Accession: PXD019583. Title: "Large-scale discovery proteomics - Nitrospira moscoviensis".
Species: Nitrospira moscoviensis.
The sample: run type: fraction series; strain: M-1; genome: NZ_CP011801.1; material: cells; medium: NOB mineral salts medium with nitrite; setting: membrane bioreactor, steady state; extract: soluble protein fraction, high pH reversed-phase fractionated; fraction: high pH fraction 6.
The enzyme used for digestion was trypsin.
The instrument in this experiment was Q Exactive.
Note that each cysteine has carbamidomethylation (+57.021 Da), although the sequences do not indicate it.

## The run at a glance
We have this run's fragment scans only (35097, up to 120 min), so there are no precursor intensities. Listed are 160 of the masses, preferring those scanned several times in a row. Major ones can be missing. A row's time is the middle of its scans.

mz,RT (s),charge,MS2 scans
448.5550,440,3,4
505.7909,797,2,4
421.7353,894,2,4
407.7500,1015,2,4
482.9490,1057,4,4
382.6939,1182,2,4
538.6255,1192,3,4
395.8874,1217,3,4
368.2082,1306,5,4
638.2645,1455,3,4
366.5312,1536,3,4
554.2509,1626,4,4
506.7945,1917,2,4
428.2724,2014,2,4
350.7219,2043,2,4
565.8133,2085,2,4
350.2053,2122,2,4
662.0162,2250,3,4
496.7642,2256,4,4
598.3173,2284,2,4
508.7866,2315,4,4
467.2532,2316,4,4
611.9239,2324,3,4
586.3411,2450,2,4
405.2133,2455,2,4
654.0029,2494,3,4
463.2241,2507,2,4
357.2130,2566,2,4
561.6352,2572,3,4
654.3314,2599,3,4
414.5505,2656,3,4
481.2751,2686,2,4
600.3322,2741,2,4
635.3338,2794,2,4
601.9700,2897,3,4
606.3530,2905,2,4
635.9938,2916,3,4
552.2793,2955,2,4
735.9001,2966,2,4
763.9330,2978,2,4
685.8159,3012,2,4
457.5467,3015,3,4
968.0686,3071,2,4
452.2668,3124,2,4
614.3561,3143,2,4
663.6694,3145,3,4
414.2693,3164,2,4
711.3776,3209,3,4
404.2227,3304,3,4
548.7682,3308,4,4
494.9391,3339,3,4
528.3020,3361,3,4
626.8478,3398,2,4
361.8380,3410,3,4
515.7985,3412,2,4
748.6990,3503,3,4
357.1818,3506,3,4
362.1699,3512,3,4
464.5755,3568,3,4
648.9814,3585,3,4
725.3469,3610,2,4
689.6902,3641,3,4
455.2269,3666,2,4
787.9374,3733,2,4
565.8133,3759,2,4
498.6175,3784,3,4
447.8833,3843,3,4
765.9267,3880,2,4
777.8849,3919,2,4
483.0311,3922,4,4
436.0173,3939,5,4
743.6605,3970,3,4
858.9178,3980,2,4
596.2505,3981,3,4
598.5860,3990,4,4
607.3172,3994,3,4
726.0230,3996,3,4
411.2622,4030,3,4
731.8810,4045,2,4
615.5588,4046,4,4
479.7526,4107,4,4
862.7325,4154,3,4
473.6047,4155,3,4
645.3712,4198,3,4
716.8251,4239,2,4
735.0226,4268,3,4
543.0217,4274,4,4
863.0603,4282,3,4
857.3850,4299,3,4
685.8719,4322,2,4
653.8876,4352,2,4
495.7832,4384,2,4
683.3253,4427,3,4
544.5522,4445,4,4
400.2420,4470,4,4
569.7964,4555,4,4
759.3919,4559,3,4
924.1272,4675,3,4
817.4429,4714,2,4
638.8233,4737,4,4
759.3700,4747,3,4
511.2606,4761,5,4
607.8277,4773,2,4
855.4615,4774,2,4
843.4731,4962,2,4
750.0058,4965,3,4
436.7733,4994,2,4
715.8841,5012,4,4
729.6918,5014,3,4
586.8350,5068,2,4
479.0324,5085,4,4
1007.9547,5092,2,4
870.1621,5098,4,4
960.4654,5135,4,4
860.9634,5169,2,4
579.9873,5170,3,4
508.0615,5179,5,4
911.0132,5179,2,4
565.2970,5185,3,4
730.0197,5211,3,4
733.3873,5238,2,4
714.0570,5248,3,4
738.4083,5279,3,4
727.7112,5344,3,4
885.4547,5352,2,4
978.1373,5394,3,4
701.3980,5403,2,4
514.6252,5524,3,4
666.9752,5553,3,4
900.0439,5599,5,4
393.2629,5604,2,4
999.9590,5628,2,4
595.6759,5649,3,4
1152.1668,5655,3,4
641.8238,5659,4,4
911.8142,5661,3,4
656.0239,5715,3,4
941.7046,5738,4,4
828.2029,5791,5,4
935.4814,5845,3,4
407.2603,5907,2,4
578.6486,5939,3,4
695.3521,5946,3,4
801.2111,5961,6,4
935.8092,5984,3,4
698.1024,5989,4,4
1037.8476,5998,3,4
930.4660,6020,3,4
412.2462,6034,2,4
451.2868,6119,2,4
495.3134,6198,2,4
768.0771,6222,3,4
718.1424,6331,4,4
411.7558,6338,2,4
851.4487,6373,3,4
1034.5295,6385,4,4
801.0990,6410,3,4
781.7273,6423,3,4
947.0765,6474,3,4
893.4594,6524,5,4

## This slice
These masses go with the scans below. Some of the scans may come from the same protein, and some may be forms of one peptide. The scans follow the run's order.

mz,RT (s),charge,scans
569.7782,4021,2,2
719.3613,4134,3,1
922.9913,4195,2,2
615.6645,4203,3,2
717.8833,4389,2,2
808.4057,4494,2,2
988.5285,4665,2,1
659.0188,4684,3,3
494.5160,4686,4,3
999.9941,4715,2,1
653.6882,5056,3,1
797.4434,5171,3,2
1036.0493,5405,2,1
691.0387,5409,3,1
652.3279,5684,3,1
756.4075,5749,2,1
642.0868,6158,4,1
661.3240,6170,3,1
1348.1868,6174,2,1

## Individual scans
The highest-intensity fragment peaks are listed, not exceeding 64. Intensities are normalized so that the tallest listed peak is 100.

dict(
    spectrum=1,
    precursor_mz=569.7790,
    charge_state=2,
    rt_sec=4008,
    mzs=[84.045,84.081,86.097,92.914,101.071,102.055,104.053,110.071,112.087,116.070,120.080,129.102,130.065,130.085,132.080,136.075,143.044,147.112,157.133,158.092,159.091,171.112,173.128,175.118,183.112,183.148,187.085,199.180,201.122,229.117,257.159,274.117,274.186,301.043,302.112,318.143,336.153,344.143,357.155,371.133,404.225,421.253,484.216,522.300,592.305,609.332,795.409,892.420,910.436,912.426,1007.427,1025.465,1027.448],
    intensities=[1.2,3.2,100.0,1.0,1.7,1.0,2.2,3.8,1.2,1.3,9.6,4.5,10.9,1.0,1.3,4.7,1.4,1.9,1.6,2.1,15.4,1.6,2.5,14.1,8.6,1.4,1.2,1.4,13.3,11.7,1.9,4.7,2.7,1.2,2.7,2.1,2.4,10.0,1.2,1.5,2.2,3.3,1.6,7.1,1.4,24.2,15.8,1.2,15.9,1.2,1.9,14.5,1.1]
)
Fragment annotation: 175.118 y1 +R, 274.186 y2 +V, 421.253 y3 +F, 522.300 y4 +T, 609.332 y5 +S, 795.409 y6 +W, 910.436 y7 +D, 1025.465 y8 +D, 229.117 b2 +ID, 344.143 b3 +D, 158.092 y1-NH3, 257.159 y2-NH3, 404.225 y3-NH3, 592.305 y5-NH3, 892.420 y7-H2O, 201.122 a2, 274.117 WS internal, 302.112 DW internal, 318.143 STF-H2O internal, 336.153 STF internal, 86.097 Imm-L/I, 112.087 Imm-R-NH3, 120.080 Imm-F, 159.091 Imm-W
ID: IDDWSTFVR - 0.99

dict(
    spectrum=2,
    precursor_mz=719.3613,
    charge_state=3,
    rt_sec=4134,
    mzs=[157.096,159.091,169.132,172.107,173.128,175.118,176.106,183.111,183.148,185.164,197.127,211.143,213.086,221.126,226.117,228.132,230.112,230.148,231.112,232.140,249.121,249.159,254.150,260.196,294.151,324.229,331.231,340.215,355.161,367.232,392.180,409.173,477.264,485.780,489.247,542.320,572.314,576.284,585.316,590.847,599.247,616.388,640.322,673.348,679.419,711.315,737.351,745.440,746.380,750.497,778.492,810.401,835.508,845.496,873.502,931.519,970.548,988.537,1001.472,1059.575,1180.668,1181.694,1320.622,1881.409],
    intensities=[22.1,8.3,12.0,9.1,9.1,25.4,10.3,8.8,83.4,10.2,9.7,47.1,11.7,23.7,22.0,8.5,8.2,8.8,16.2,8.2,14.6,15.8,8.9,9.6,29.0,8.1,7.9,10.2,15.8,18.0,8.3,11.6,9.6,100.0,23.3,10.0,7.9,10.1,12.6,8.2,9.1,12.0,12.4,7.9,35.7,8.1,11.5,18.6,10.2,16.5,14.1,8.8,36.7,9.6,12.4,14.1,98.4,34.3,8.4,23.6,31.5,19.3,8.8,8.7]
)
Fragment annotation: 294.151 y2 +M[Oxidation]K, 409.173 y3 +D, 737.351 y7, 679.419 b7, 340.215 b7^2, 778.492 b8 +V, 835.508 b9 +G, 230.148 y2-CH4SO, 673.348 y7-CH4SO, 750.497 a8
ID: RLLAPGAVGFSSFDAGTVDM[Oxidation]K via the M+1 peak - 0.80; alternatively other - 0.20

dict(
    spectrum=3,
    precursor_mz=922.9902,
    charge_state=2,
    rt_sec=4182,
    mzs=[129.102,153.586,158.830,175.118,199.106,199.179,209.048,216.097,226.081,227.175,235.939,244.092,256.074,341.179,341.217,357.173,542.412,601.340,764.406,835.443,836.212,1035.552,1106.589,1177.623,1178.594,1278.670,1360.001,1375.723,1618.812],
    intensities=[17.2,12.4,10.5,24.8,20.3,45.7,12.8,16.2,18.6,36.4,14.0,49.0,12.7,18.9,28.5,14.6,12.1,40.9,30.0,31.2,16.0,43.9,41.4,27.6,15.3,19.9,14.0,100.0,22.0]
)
Fragment annotation: 175.118 y1 +R, 601.340 y5, 764.406 y6 +Y, 835.443 y7 +A, 1035.552 y9 +SL, 1106.589 y10 +A, 1177.623 y11 +A, 1278.670 y12 +T, 1375.723 y13 +P, 1618.812 y15 +NE, 227.175 b2 +II, 341.217 b3 +N, 199.179 a2, 199.106 PT internal, 216.097 NE-CO internal, 226.081 NE-H2O internal, 244.092 NE internal, 341.179 PTAA internal, 357.173 INE internal
ID: IINEPTAASLAYGLQQR - 0.99

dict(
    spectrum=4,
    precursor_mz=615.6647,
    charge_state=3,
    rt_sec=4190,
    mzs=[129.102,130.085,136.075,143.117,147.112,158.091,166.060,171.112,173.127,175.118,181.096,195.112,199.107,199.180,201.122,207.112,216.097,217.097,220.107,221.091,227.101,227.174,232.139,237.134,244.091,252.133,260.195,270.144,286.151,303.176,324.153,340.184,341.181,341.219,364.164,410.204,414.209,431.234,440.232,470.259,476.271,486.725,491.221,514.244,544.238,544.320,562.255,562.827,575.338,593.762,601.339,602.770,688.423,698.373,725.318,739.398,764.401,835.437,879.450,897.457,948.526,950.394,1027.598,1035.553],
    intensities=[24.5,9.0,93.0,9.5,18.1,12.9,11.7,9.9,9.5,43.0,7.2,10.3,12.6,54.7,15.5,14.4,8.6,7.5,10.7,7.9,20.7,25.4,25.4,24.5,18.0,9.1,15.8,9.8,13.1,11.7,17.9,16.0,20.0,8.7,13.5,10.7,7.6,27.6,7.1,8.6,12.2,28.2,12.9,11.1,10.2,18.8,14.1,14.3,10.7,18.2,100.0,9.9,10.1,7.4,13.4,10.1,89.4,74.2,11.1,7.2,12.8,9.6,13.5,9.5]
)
Same neutral mass as scan 3, at another charge and at about the same time. Recurring here: scan 3's b2, b3, y1, y5, y6, y7 and y9.
Fragment annotation: 175.118 y1 +R, 303.176 y2 +Q, 431.234 y3 +Q, 544.320 y4 +L, 601.339 y5 +G, 764.401 y6 +Y, 835.437 y7 +A, 948.526 y8 +L, 1035.553 y9 +S, 227.174 b2 +II, 341.219 b3 +N, 470.259 b4 +E, 739.398 b7 +PTA, 897.457 b9 +AS, 158.091 y1-NH3, 286.151 y2-NH3, 414.209 y3-NH3, 879.450 b9-H2O, 199.180 a2, 143.117 GL-CO internal, 171.112 GL internal, 173.127 SL-CO internal, 181.096 PT-H2O internal, 199.107 PT internal, 201.122 SL internal, 216.097 NE-CO internal, 221.091 YG internal, 227.101 EP internal, 244.091 NE internal, 252.133 PTA-H2O internal, 270.144 PTA internal, 341.181 PTAA internal, 136.075 Imm-Y
ID: IINEPTAASLAYGLQQR - 0.99
Looks chimeric with: VHAGPHVCGGMTMPPEIIVSEIK, charge 4, m/z 615.56; its peaks: 147.112 y1, 237.134 b2, 260.195 y2, 476.271 y4, 575.338 y5, 688.423 y6, 698.373 b7, 1027.598 y9

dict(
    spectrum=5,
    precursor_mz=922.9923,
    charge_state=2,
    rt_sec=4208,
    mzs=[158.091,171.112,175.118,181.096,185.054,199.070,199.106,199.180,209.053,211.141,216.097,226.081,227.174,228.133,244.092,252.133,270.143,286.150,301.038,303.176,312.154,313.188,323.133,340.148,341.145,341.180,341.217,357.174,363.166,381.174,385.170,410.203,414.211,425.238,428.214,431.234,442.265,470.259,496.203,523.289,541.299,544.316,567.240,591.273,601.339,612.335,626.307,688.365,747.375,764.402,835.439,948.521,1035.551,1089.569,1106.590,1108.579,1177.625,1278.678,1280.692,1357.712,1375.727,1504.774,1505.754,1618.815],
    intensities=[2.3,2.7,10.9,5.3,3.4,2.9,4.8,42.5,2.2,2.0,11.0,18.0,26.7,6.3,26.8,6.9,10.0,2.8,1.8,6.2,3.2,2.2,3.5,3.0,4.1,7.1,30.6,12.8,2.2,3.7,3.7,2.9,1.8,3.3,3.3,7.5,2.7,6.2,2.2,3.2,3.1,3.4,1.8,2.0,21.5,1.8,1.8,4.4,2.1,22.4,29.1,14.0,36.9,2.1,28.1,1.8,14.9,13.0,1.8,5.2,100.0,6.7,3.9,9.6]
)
Same neutral mass as scan 4, at another charge and at about the same time. The peaks in common include that scan's y2, y3, y4, y5, y6, y7, y8 and y9.
Fragment annotation: 175.118 y1 +R, 303.176 y2 +Q, 431.234 y3 +Q, 544.316 y4 +L, 601.339 y5 +G, 764.402 y6 +Y, 835.439 y7 +A, 948.521 y8 +L, 1035.551 y9 +S, 1106.590 y10 +A, 1177.625 y11 +A, 1278.678 y12 +T, 1375.727 y13 +P, 688.365 y13^2, 1504.774 y14 +E, 1618.815 y15 +N, 227.174 b2 +II, 341.217 b3 +N, 470.259 b4 +E, 158.091 y1-NH3, 286.150 y2-NH3, 414.211 y3-NH3, 747.375 y6-NH3, 1089.569 y10-NH3, 1357.712 y13-H2O, 199.180 a2, 442.265 a4, 171.112 GL internal, 181.096 PT-H2O internal, 199.106 PT internal, 216.097 NE-CO internal, 226.081 NE-H2O internal, 228.133 IN internal, 244.092 NE internal, 252.133 PTA-H2O internal, 270.143 PTA internal, 323.133 NEP-H2O internal, 341.145 NEP internal, 341.180 PTAA internal, 357.174 INE internal, 428.214 PTAAS internal, 541.299 PTAASL internal
ID: IINEPTAASLAYGLQQR - 0.99

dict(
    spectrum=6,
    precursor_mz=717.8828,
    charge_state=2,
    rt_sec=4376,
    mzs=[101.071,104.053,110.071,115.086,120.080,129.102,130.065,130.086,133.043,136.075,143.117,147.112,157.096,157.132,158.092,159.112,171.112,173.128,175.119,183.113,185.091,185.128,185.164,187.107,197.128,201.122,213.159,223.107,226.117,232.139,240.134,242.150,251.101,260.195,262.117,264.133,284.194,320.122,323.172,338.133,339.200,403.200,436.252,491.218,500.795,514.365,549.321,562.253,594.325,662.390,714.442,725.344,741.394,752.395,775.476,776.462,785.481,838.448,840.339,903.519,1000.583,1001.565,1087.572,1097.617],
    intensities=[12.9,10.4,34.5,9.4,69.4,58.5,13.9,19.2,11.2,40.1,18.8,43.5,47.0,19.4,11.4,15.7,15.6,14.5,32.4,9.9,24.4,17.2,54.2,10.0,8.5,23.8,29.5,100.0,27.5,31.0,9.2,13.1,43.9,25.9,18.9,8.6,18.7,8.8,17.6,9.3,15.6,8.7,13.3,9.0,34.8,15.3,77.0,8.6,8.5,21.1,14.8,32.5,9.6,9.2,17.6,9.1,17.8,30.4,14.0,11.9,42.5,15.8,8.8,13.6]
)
Fragment annotation: 147.112 y1 +K, 260.195 y2 +L, 662.390 y6, 775.476 y7 +I, 903.519 y8 +Q, 1000.583 y9 +P, 500.795 y9^2, 549.321 y10^2 +P, 251.101 b2 +SY, 338.133 b3 +S, 129.102 y1-H2O, 130.086 y1-NH3, 320.122 b3-H2O, 223.107 a2, 323.172 PPQ internal, 339.200 PQI internal, 403.200 ISAM internal, 436.252 PPQI internal, 594.325 PPQISA internal, 101.071 Imm-Q, 104.053 Imm-M, 136.075 Imm-Y
ID: SYSPPQISAMILK - 0.99

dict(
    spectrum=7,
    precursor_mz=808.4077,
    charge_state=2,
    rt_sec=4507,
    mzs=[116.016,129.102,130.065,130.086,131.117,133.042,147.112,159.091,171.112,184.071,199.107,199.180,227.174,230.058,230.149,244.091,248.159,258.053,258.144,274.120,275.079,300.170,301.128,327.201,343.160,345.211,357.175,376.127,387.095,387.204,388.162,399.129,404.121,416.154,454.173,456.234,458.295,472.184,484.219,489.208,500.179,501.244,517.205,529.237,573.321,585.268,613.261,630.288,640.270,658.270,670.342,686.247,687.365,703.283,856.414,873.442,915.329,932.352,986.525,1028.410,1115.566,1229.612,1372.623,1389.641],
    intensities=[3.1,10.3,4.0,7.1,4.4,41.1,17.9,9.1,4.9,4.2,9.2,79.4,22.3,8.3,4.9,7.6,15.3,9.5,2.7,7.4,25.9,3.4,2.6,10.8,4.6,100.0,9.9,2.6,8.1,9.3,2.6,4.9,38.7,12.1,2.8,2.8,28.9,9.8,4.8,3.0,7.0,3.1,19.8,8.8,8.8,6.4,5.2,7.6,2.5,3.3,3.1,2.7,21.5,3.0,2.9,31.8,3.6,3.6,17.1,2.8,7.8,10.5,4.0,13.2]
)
Fragment annotation: 147.112 y1 +K, 248.159 y2 +T, 345.211 y3 +P, 458.295 y4 +L, 573.321 y5 +D, 687.365 y6 +N, 873.442 y7 +W, 986.525 y8 +L, 1115.566 y9 +E, 1229.612 y10 +N, 1389.641 y11 +C, 227.174 b2 +II, 387.204 b3 +C, 501.244 b4 +N, 630.288 b5 +E, 129.102 y1-H2O, 130.086 y1-NH3, 230.149 y2-H2O, 327.201 y3-H2O, 670.342 y6-NH3, 856.414 y7-NH3, 1372.623 y11-NH3, 484.219 b4-NH3, 613.261 b5-NH3, 199.180 a2, 171.112 PT-CO internal, 199.107 PT internal, 244.091 NE internal, 274.120 IC internal, 275.079 CN internal, 300.170 LW internal, 301.128 WN internal, 343.160 NDL internal, 357.175 NEL internal, 388.162 ICN internal, 404.121 CNE internal, 416.154 WND internal, 517.205 ICNE internal, 529.237 LWND internal, 133.042 Imm-C(cam), 159.091 Imm-W
ID: IICNELWNDLPTK - 0.99

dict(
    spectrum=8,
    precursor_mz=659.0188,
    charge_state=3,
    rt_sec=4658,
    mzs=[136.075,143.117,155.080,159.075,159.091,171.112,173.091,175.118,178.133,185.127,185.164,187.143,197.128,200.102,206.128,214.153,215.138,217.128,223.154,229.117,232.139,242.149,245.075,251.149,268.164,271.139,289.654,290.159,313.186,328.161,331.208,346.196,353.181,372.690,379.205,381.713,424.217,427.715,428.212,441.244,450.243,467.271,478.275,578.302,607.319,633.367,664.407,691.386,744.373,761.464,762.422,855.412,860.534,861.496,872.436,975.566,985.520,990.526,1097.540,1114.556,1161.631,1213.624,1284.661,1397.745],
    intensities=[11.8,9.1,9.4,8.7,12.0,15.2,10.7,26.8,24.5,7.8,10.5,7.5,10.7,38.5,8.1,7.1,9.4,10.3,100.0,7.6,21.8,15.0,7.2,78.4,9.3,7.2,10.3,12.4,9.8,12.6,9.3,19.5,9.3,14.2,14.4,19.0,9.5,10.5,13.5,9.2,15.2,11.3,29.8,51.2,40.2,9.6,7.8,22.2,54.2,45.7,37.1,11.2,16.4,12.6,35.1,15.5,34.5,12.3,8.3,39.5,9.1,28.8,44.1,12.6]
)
Fragment annotation: 175.118 y1 +R, 232.139 y2 +G, 331.208 y3 +V, 478.275 y4 +F, 607.319 y5 +E, 744.373 y6 +H, 372.690 y6^2, 872.436 y7 +Q, 985.520 y8 +L, 1114.556 y9 +E, 1213.624 y10 +V, 1284.661 y11 +A, 1397.745 y12 +I, 251.149 b2 +HL, 379.205 b4 +GA, 450.243 b5 +A, 578.302 b6 +Q, 289.654 b6^2, 691.386 b7 +I, 346.196 b7^2, 762.422 b8 +A, 381.713 b8^2, 861.496 b9 +V, 990.526 b10 +E, 855.412 y7-NH3, 427.715 y7-H2O^2, 428.212 y7-NH3^2, 1097.540 y9-NH3, 290.159 b3-H2O, 223.154 a2, 143.117 LG-CO internal, 171.112 LG internal, 185.127 IA internal, 200.102 AQ internal, 214.153 QI-CO internal, 229.117 VE internal, 242.149 QI internal, 271.139 AAQ internal, 313.186 AQI internal, 328.161 GAAQ internal
ID: HLGAAQIAVELQHEFVGR - 0.99

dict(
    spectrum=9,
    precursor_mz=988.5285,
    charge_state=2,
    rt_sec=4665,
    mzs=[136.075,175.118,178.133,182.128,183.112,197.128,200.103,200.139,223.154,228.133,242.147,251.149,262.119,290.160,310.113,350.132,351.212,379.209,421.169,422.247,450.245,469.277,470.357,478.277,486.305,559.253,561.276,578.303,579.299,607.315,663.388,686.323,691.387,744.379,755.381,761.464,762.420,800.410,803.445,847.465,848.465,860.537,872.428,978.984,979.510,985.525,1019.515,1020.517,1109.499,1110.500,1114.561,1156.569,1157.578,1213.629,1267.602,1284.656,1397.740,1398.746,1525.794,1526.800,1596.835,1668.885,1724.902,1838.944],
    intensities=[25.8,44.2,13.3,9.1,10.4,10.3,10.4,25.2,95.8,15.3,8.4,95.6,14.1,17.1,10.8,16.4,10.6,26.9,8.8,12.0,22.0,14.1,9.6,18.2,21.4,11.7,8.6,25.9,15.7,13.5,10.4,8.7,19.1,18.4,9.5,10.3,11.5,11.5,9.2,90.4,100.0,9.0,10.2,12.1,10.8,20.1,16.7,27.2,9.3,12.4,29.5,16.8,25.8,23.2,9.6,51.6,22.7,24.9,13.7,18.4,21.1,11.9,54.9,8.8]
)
Fragment annotation: 175.118 y1 +R, 478.277 y4 +FVG, 607.315 y5 +E, 744.379 y6 +H, 872.428 y7 +Q, 985.525 y8 +L, 1114.561 y9 +E, 1213.629 y10 +V, 1284.656 y11 +A, 1397.740 y12 +I, 1525.794 y13 +Q, 1596.835 y14 +A, 1724.902 y16 +GA, 251.149 b2 +HL, 379.209 b4 +GA, 450.245 b5 +A, 578.303 b6 +Q, 691.387 b7 +I, 762.420 b8 +A, 290.160 b3-H2O, 561.276 b6-NH3, 422.247 b9-H2O^2, 223.154 a2, 351.212 a4, 663.388 a7, 979.510 prec-NH3^2, 200.103 AQ internal, 242.147 QI internal, 1398.746 y12+i, 1526.800 y13+i
ID: HLGAAQIAVELQHEFVGR via the M+1 peak - 0.99

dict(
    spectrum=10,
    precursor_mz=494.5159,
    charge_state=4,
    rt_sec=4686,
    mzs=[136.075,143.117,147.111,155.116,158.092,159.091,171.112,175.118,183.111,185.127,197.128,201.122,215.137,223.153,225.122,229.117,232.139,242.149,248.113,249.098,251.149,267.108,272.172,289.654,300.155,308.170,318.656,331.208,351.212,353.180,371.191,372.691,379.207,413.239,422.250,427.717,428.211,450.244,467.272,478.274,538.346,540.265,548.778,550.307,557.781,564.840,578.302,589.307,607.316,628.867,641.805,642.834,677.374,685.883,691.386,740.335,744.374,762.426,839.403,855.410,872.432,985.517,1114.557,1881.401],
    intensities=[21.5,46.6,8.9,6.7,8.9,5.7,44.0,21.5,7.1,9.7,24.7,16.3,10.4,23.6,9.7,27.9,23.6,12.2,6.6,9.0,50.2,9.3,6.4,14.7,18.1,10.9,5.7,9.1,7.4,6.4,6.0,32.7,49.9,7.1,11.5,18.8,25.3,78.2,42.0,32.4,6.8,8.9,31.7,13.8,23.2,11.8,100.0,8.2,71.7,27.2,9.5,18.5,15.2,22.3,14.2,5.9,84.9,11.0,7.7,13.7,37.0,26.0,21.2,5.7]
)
Same neutral mass as scan 8, in a different charge state and at about the same time. The peaks in common include scan 8's y3, y4, y5, y6, y6^2, y7, y8 and y9.
Fragment annotation: 175.118 y1 +R, 232.139 y2 +G, 331.208 y3 +V, 478.274 y4 +F, 607.316 y5 +E, 744.374 y6 +H, 372.691 y6^2, 872.432 y7 +Q, 985.517 y8 +L, 1114.557 y9 +E, 557.781 y9^2, 642.834 y11^2 +AV, 251.149 b2 +HL, 308.170 b3 +G, 379.207 b4 +A, 450.244 b5 +A, 578.302 b6 +Q, 289.654 b6^2, 691.386 b7 +I, 762.426 b8 +A, 158.092 y1-NH3, 589.307 y5-H2O, 855.410 y7-NH3, 427.717 y7-H2O^2, 428.211 y7-NH3^2, 548.778 y9-H2O^2, 223.153 a2, 351.212 a4, 422.250 a5, 550.307 a6, 143.117 LG-CO internal, 171.112 LG internal, 185.127 IA internal, 201.122 VE-CO internal, 229.117 VE internal, 242.149 QI internal, 249.098 HE-H2O internal, 267.108 HE internal, 300.155 AVE internal, 353.180 ELQ-H2O internal, 371.191 ELQ internal, 413.239 IAVE internal
ID: HLGAAQIAVELQHEFVGR - 0.99

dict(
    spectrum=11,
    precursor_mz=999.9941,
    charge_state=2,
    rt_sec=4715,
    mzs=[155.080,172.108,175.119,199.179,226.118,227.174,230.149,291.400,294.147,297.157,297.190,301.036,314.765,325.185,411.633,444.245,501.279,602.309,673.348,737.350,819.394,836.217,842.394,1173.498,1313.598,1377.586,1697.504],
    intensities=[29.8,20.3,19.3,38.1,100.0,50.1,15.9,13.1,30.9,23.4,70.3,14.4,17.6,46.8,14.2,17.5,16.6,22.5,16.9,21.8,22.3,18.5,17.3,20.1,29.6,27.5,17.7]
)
Fragment annotation: 294.147 y2 +M[Oxidation]K, 737.350 y7, 1173.498 y11, 1377.586 y13 +GF, 227.174 b2 +LL, 230.149 y2-CH4SO, 444.245 y4-CH4SO, 602.309 y6-CH4SO, 673.348 y7-CH4SO, 1313.598 y13-CH4SO, 842.394 y17-H2O^2, 199.179 a2, 226.118 APG internal, 325.185 PGAV internal
ID: LLAPGAVGFSSFDAGTVDM[Oxidation]K - 0.90

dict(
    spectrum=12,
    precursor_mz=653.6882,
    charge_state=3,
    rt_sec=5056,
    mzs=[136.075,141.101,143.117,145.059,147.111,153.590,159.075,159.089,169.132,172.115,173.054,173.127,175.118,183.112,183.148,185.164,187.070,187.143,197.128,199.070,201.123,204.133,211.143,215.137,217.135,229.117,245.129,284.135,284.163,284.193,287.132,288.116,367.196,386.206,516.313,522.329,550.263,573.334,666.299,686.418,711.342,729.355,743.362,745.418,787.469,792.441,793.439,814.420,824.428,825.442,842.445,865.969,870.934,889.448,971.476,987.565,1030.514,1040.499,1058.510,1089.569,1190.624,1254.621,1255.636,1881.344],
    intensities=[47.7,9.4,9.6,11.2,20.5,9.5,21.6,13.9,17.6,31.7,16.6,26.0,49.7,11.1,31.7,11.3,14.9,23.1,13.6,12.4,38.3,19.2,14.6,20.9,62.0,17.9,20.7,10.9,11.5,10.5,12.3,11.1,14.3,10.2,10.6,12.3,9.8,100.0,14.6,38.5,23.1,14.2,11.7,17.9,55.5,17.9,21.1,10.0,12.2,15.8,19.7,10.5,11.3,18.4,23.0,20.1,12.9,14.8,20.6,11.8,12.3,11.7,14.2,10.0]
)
Fragment annotation: 175.118 y1 +R, 516.313 y4 +LVE, 573.334 y5 +G, 686.418 y6 +I, 787.469 y7 +T, 987.565 y9 +SL, 229.117 b2 +EV, 729.355 b6, 842.445 b7 +L, 971.476 b8 +E, 1058.510 b9 +S, 287.132 y2-NH3, 386.206 y3-NH3, 711.342 b6-H2O, 824.428 b7-H2O, 1040.499 b9-H2O, 1254.621 b11-H2O, 201.123 a2, 1030.514 a9
ID: EVTRDQLESLTIGLVER via the M+1 peak - 0.99

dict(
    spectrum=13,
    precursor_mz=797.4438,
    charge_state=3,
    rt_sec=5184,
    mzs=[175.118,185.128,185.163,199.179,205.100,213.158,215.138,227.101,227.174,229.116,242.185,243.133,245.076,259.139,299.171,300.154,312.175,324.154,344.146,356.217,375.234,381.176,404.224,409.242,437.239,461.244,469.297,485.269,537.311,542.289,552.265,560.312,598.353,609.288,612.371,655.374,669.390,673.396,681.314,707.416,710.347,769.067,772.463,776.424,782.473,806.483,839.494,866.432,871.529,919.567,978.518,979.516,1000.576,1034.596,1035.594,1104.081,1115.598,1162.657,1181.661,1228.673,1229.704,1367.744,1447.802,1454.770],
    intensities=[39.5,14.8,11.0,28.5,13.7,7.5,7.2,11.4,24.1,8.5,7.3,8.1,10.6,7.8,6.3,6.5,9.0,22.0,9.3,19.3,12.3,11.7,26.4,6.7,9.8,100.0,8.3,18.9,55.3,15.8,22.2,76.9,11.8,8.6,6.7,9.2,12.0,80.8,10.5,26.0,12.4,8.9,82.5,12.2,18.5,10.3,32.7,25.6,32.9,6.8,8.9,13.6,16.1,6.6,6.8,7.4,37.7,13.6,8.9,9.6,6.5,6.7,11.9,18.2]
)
Fragment annotation: 175.118 y1 +R, 404.224 y4 +GAT, 461.244 y5 +G, 560.312 y6 +V, 673.396 y7 +L, 772.463 y8 +V, 871.529 y9 +V, 1000.576 y10 +E, 1115.598 y11 +D, 1228.673 y12 +I, 1454.770 y14 +PE, 776.424 y15^2 +P, 185.128 b2 +LA, 612.371 b6, 669.390 b7 +G, 782.473 b8 +L, 839.494 b9 +G, 259.139 y2-NH3, 185.163 VL-CO internal, 213.158 VL internal, 215.138 EI-CO internal, 227.101 PE internal, 229.116 ID internal, 242.185 LK internal, 243.133 EI internal, 245.076 DE internal, 299.171 AGLG internal, 324.154 PPE internal, 344.146 DEV internal, 381.176 GPPE internal, 437.239 PPEI internal, 552.265 PPEID internal
ID: LALKDAGLGPPEIDEVVLVGGATR - 0.99

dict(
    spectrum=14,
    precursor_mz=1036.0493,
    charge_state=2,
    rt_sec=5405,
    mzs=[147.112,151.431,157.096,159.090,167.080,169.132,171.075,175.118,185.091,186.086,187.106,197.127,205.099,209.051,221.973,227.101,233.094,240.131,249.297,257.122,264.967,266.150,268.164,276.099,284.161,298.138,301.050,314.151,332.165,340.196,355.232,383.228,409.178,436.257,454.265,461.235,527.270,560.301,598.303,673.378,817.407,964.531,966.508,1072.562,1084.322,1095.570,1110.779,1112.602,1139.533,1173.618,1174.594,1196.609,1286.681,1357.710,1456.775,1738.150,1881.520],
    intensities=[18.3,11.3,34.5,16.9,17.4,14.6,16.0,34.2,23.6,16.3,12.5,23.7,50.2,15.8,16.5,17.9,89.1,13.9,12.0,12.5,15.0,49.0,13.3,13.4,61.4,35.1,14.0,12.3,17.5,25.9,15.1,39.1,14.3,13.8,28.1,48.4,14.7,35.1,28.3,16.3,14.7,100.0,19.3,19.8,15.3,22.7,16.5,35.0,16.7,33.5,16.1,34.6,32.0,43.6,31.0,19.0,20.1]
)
Fragment annotation: 147.112 y1 +K, 461.235 y5, 560.301 y6 +V, 673.378 y7 +I, 1072.562 y11, 1173.618 y12 +T, 1286.681 y13 +L, 1357.710 y14 +A, 1456.775 y15 +V, 233.094 b2 +TM, 332.165 b3 +V, 314.151 b3-H2O, 205.099 a2, 266.150 VPS-H2O internal, 284.161 VPS internal, 383.228 VPSV internal, 454.265 PSVVA internal
ID: TMVPSVVALTDNGLIVGDAAK - 0.90

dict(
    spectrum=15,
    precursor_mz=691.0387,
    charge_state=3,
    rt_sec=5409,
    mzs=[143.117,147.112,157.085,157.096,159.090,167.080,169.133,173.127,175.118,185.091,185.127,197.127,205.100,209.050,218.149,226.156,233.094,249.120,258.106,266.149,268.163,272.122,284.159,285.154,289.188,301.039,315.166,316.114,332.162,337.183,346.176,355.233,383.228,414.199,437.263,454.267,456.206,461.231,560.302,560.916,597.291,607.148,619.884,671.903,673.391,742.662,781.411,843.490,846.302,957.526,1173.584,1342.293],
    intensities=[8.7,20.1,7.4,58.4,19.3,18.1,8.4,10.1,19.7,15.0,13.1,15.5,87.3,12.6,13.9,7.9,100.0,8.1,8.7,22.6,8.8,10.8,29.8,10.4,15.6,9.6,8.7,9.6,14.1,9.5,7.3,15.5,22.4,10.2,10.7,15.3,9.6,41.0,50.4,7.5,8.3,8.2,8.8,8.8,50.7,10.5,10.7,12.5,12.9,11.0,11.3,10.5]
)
Same neutral mass as scan 14, in a different charge state and at about the same time. The peaks in common include scan 14's b2, b3, y1, y5, y6 and y7.
Fragment annotation: 147.112 y1 +K, 218.149 y2 +A, 289.188 y3 +A, 461.231 y5 +GD, 560.302 y6 +V, 673.391 y7 +I, 843.490 y9 +GL, 957.526 y10 +N, 233.094 b2 +TM, 332.162 b3 +V, 205.100 a2, 157.096 VG internal, 167.080 PS-H2O internal, 169.133 VP-CO internal, 185.091 PS internal, 185.127 AL internal, 197.127 VP internal, 258.106 DAA internal, 266.149 VPS-H2O internal, 272.122 VGD internal, 284.159 VPS internal, 285.154 NGL internal, 383.228 VPSV internal, 454.267 PSVVA internal
ID: TMVPSVVALTDNGLIVGDAAK - 0.99

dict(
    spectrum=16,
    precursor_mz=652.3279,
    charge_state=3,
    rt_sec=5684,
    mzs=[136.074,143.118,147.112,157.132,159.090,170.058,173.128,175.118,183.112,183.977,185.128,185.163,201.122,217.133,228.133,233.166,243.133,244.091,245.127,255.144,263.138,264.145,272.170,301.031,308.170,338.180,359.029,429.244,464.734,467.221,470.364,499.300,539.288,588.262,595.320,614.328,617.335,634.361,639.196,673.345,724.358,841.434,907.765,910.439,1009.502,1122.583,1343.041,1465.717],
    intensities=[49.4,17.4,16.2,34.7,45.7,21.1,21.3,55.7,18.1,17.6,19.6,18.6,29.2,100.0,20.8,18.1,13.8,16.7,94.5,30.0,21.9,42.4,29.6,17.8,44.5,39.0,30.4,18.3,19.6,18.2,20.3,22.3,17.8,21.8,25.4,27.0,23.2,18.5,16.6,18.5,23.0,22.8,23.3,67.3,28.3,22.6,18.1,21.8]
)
Fragment annotation: 175.118 y1 +R, 338.180 y2 +Y, 467.221 y3 +E, 595.320 y4 +K, 724.358 y5 +E, 910.439 y6 +W, 1009.502 y7 +V, 1122.583 y8 +L, 1465.717 y11 +LDD, 245.127 b2 +FP, 217.133 a2, 588.262 PFLDD internal, 136.074 Imm-Y, 159.090 Imm-W
ID: FPPFLDDLVWEKEYR via the M+1 peak - 0.99

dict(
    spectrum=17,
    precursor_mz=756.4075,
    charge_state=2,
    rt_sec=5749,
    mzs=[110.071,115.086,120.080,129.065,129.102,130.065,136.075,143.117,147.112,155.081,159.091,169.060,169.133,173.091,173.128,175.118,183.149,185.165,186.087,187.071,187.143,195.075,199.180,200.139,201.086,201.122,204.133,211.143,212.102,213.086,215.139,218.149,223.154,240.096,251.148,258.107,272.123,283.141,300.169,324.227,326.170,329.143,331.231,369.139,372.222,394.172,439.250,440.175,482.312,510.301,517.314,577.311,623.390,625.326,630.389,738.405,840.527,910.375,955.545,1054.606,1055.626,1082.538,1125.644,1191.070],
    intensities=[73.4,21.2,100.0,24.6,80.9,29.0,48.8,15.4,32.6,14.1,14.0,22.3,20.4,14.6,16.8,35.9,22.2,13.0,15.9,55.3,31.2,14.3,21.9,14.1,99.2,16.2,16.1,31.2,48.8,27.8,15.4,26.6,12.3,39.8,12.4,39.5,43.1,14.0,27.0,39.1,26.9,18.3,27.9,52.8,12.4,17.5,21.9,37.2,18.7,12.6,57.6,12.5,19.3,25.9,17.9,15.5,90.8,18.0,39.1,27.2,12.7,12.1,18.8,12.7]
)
Fragment annotation: 147.112 y1 +K, 218.149 y2 +A, 331.231 y3 +L, 517.314 y4 +W, 630.389 y5 +L, 840.527 y7 +PL, 955.545 y8 +D, 1054.606 y9 +V, 1125.644 y10 +A, 187.071 b2 +EG, 258.107 b3 +A, 129.102 y1-H2O, 200.139 y2-H2O, 201.122 y2-NH3, 169.060 b2-H2O, 240.096 b3-H2O, 369.139 b4-H2O, 440.175 b5-H2O, 272.123 AEA internal, 324.227 PLL internal, 326.170 DPL internal, 329.143 GAEA internal, 439.250 DPLL internal, 510.301 PLLW internal, 623.390 PLLWL internal, 159.091 Imm-W
ID: EGAEAVDPLLWLAK - 0.99

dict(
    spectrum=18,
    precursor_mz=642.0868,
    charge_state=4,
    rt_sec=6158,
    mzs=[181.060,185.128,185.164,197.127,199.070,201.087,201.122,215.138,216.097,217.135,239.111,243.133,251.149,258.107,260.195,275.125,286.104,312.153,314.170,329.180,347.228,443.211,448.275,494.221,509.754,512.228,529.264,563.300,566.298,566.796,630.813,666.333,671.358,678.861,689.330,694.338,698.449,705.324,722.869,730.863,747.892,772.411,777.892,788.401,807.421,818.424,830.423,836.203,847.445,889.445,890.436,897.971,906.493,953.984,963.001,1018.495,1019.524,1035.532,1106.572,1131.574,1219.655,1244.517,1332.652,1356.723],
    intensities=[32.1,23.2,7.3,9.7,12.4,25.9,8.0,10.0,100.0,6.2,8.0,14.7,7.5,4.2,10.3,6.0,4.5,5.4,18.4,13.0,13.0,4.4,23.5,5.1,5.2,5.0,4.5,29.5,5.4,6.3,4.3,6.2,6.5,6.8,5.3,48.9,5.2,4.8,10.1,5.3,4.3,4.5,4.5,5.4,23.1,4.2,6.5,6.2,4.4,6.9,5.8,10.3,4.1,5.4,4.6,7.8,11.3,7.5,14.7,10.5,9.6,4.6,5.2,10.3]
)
Fragment annotation: 260.195 y2 +LK, 347.228 y3 +S, 448.275 y4 +T, 563.300 y5 +D, 694.338 y6 +M, 807.421 y7 +L, 906.493 y8 +V, 1035.532 y9 +E, 1106.572 y10 +A, 1219.655 y11 +L, 1356.723 y12 +H, 678.861 y12^2, 847.445 y15^2 +VTH, 897.971 y16^2 +T, 216.097 b2 +SQ, 329.180 b3 +I, 529.264 b5 +AE, 830.423 b15^2, 1018.495 y9-NH3, 509.754 y9-NH3^2, 889.445 y16-NH3^2, 953.984 y17-NH3^2, 199.070 b2-NH3, 312.153 b3-NH3, 512.228 b5-NH3, 185.128 IA internal, 201.087 AE internal, 201.122 TV internal, 215.138 EL-CO internal, 239.111 TH internal, 243.133 EL internal, 251.149 HL internal, 275.125 HH internal, 314.170 IAE internal, 443.211 AELE internal
ID: SQIAELETVTHHLAEVLMDTSLK - 0.90

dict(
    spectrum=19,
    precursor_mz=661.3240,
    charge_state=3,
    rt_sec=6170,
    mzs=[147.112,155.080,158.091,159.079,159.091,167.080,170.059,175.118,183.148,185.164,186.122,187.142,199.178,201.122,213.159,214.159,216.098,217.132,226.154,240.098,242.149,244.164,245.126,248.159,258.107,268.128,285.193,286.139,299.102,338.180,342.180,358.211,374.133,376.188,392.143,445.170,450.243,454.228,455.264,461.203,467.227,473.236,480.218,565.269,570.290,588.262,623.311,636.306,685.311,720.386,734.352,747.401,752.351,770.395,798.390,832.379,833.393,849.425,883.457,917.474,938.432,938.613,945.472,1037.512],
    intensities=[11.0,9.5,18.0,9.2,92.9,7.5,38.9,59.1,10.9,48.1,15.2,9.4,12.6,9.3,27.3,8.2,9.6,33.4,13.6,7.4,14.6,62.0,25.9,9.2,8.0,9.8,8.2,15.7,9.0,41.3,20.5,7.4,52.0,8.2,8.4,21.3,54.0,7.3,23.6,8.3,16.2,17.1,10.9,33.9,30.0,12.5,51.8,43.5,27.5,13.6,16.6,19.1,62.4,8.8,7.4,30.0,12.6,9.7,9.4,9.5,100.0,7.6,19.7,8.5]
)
Fragment annotation: 175.118 y1 +R, 338.180 y2 +Y, 467.227 y3 +E, 623.311 y4 +K[Formyl], 752.351 y5 +E, 938.432 y6 +W, 1037.512 y7 +V, 245.126 b2 +FP, 342.180 b3 +P, 832.379 b7, 945.472 b8 +L, 158.091 y1-NH3, 734.352 y5-H2O, 461.203 y6-NH3^2, 217.132 a2, 917.474 a8, 185.164 LV-CO internal, 213.159 LV internal, 268.128 EK[Formyl]-H2O internal, 286.139 EK[Formyl] internal, 358.211 PFL internal, 455.264 PPFL internal, 473.236 PFLD internal, 570.290 PPFLD internal, 588.262 PFLDD internal, 685.311 PPFLDD internal, 159.091 Imm-W
ID: FPPFLDDLVWEK[Formyl]EYR - 0.90

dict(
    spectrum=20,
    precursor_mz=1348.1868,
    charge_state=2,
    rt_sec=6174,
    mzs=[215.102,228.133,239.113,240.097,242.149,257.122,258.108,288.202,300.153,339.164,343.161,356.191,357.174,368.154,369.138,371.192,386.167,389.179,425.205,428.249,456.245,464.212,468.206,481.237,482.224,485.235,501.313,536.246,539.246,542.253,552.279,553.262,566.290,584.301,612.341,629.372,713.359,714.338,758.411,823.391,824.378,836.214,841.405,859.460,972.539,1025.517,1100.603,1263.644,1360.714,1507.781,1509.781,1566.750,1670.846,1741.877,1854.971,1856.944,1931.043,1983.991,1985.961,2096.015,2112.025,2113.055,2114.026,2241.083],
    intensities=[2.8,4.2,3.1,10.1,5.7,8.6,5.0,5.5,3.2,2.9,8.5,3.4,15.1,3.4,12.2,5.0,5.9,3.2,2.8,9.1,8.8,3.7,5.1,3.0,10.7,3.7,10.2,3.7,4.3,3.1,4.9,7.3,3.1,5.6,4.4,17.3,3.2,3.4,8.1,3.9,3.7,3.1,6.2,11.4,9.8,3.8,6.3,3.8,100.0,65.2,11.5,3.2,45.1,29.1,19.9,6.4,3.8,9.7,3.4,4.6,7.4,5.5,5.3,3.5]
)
Fragment annotation: 288.202 y2 +IR, 501.313 y5 +GGV, 629.372 y6 +Q, 758.411 y7 +E, 859.460 y8 +T, 972.539 y9 +L, 1100.603 y10 +Q, 1263.644 y11 +Y, 1360.714 y12 +P, 1507.781 y13 +F, 1670.846 y14 +Y, 1741.877 y15 +A, 1854.971 y16 +L, 1983.991 y17 +E, 242.149 b3 +GLA, 357.174 b4 +D, 456.245 b5 +V, 584.301 b6 +Q, 841.405 b8 +QE, 1025.517 b10 +LA, 612.341 y6-NH3, 339.164 b4-H2O, 566.290 b6-H2O, 823.391 b8-H2O, 824.378 b8-NH3, 428.249 a5, 215.102 DV internal, 228.133 VQ internal, 240.097 QE-H2O internal, 257.122 QQ internal, 258.108 QE internal, 300.153 LAD internal, 343.161 DVQ internal, 356.191 VQQ internal, 368.154 QQE-H2O internal, 371.192 QEL internal, 386.167 QQE internal, 389.179 PYQ internal, 485.235 VQQE internal, 536.246 FPYQ internal
ID: GLADVQQELAYFPYQLTEQGGVIR - 0.99

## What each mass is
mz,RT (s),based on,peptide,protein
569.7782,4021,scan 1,IDDWSTFVR,Uncharacterized protein (A0A0K2GIL4)
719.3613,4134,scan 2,RLLAPGAVGFSSFDAGTVDM[Oxidation]K via the M+1 peak (uncertain),"Uncharacterized protein (A0A0K2GIL4), if the peptide is right"
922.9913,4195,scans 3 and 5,IINEPTAASLAYGLQQR,dnaK
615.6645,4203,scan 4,IINEPTAASLAYGLQQR,dnaK
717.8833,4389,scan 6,SYSPPQISAMILK,dnaK
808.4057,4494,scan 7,IICNELWNDLPTK,Uncharacterized protein (A0A0K2GIL4)
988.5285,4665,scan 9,HLGAAQIAVELQHEFVGR via the M+1 peak,Uncharacterized protein (A0A0K2GIL4)
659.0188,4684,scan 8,HLGAAQIAVELQHEFVGR,Uncharacterized protein (A0A0K2GIL4)
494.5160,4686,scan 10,HLGAAQIAVELQHEFVGR,Uncharacterized protein (A0A0K2GIL4)
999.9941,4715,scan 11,LLAPGAVGFSSFDAGTVDM[Oxidation]K,Uncharacterized protein (A0A0K2GIL4)
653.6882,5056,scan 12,EVTRDQLESLTIGLVER via the M+1 peak,dnaK
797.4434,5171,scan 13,LALKDAGLGPPEIDEVVLVGGATR,dnaK
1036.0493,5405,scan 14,TMVPSVVALTDNGLIVGDAAK,dnaK
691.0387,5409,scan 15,TMVPSVVALTDNGLIVGDAAK,dnaK
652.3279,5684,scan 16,FPPFLDDLVWEKEYR via the M+1 peak,Uncharacterized protein (A0A0K2GIL4)
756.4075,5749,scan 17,EGAEAVDPLLWLAK,Putative Murein hydrolase EnvC (A0A0K2GG90)
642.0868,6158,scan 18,SQIAELETVTHHLAEVLMDTSLK,dnaK
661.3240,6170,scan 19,FPPFLDDLVWEK[Formyl]EYR,Uncharacterized protein (A0A0K2GIL4)
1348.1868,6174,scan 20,GLADVQQELAYFPYQLTEQGGVIR,dnaK

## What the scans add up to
- Scans 1, 7, 8, 9, 10, 11, 16 and 19: 5 peptides of Uncharacterized protein (NITMOv2_4428, A0A0K2GIL4). These scans cover residues 174-186, 212-220, 233-247, 289-308 and 340-357 of its 486 residues. Scan 2 may belong here too.
- Scans 3, 4, 5, 6, 12, 13, 14, 15, 18 and 20: 7 peptides of Chaperone protein DnaK (dnaK, A0A0K2GIK4). These scans cover residues 34-54, 75-98, 105-117, 164-180, 286-302, 309-332 and 572-594 of its 606 residues.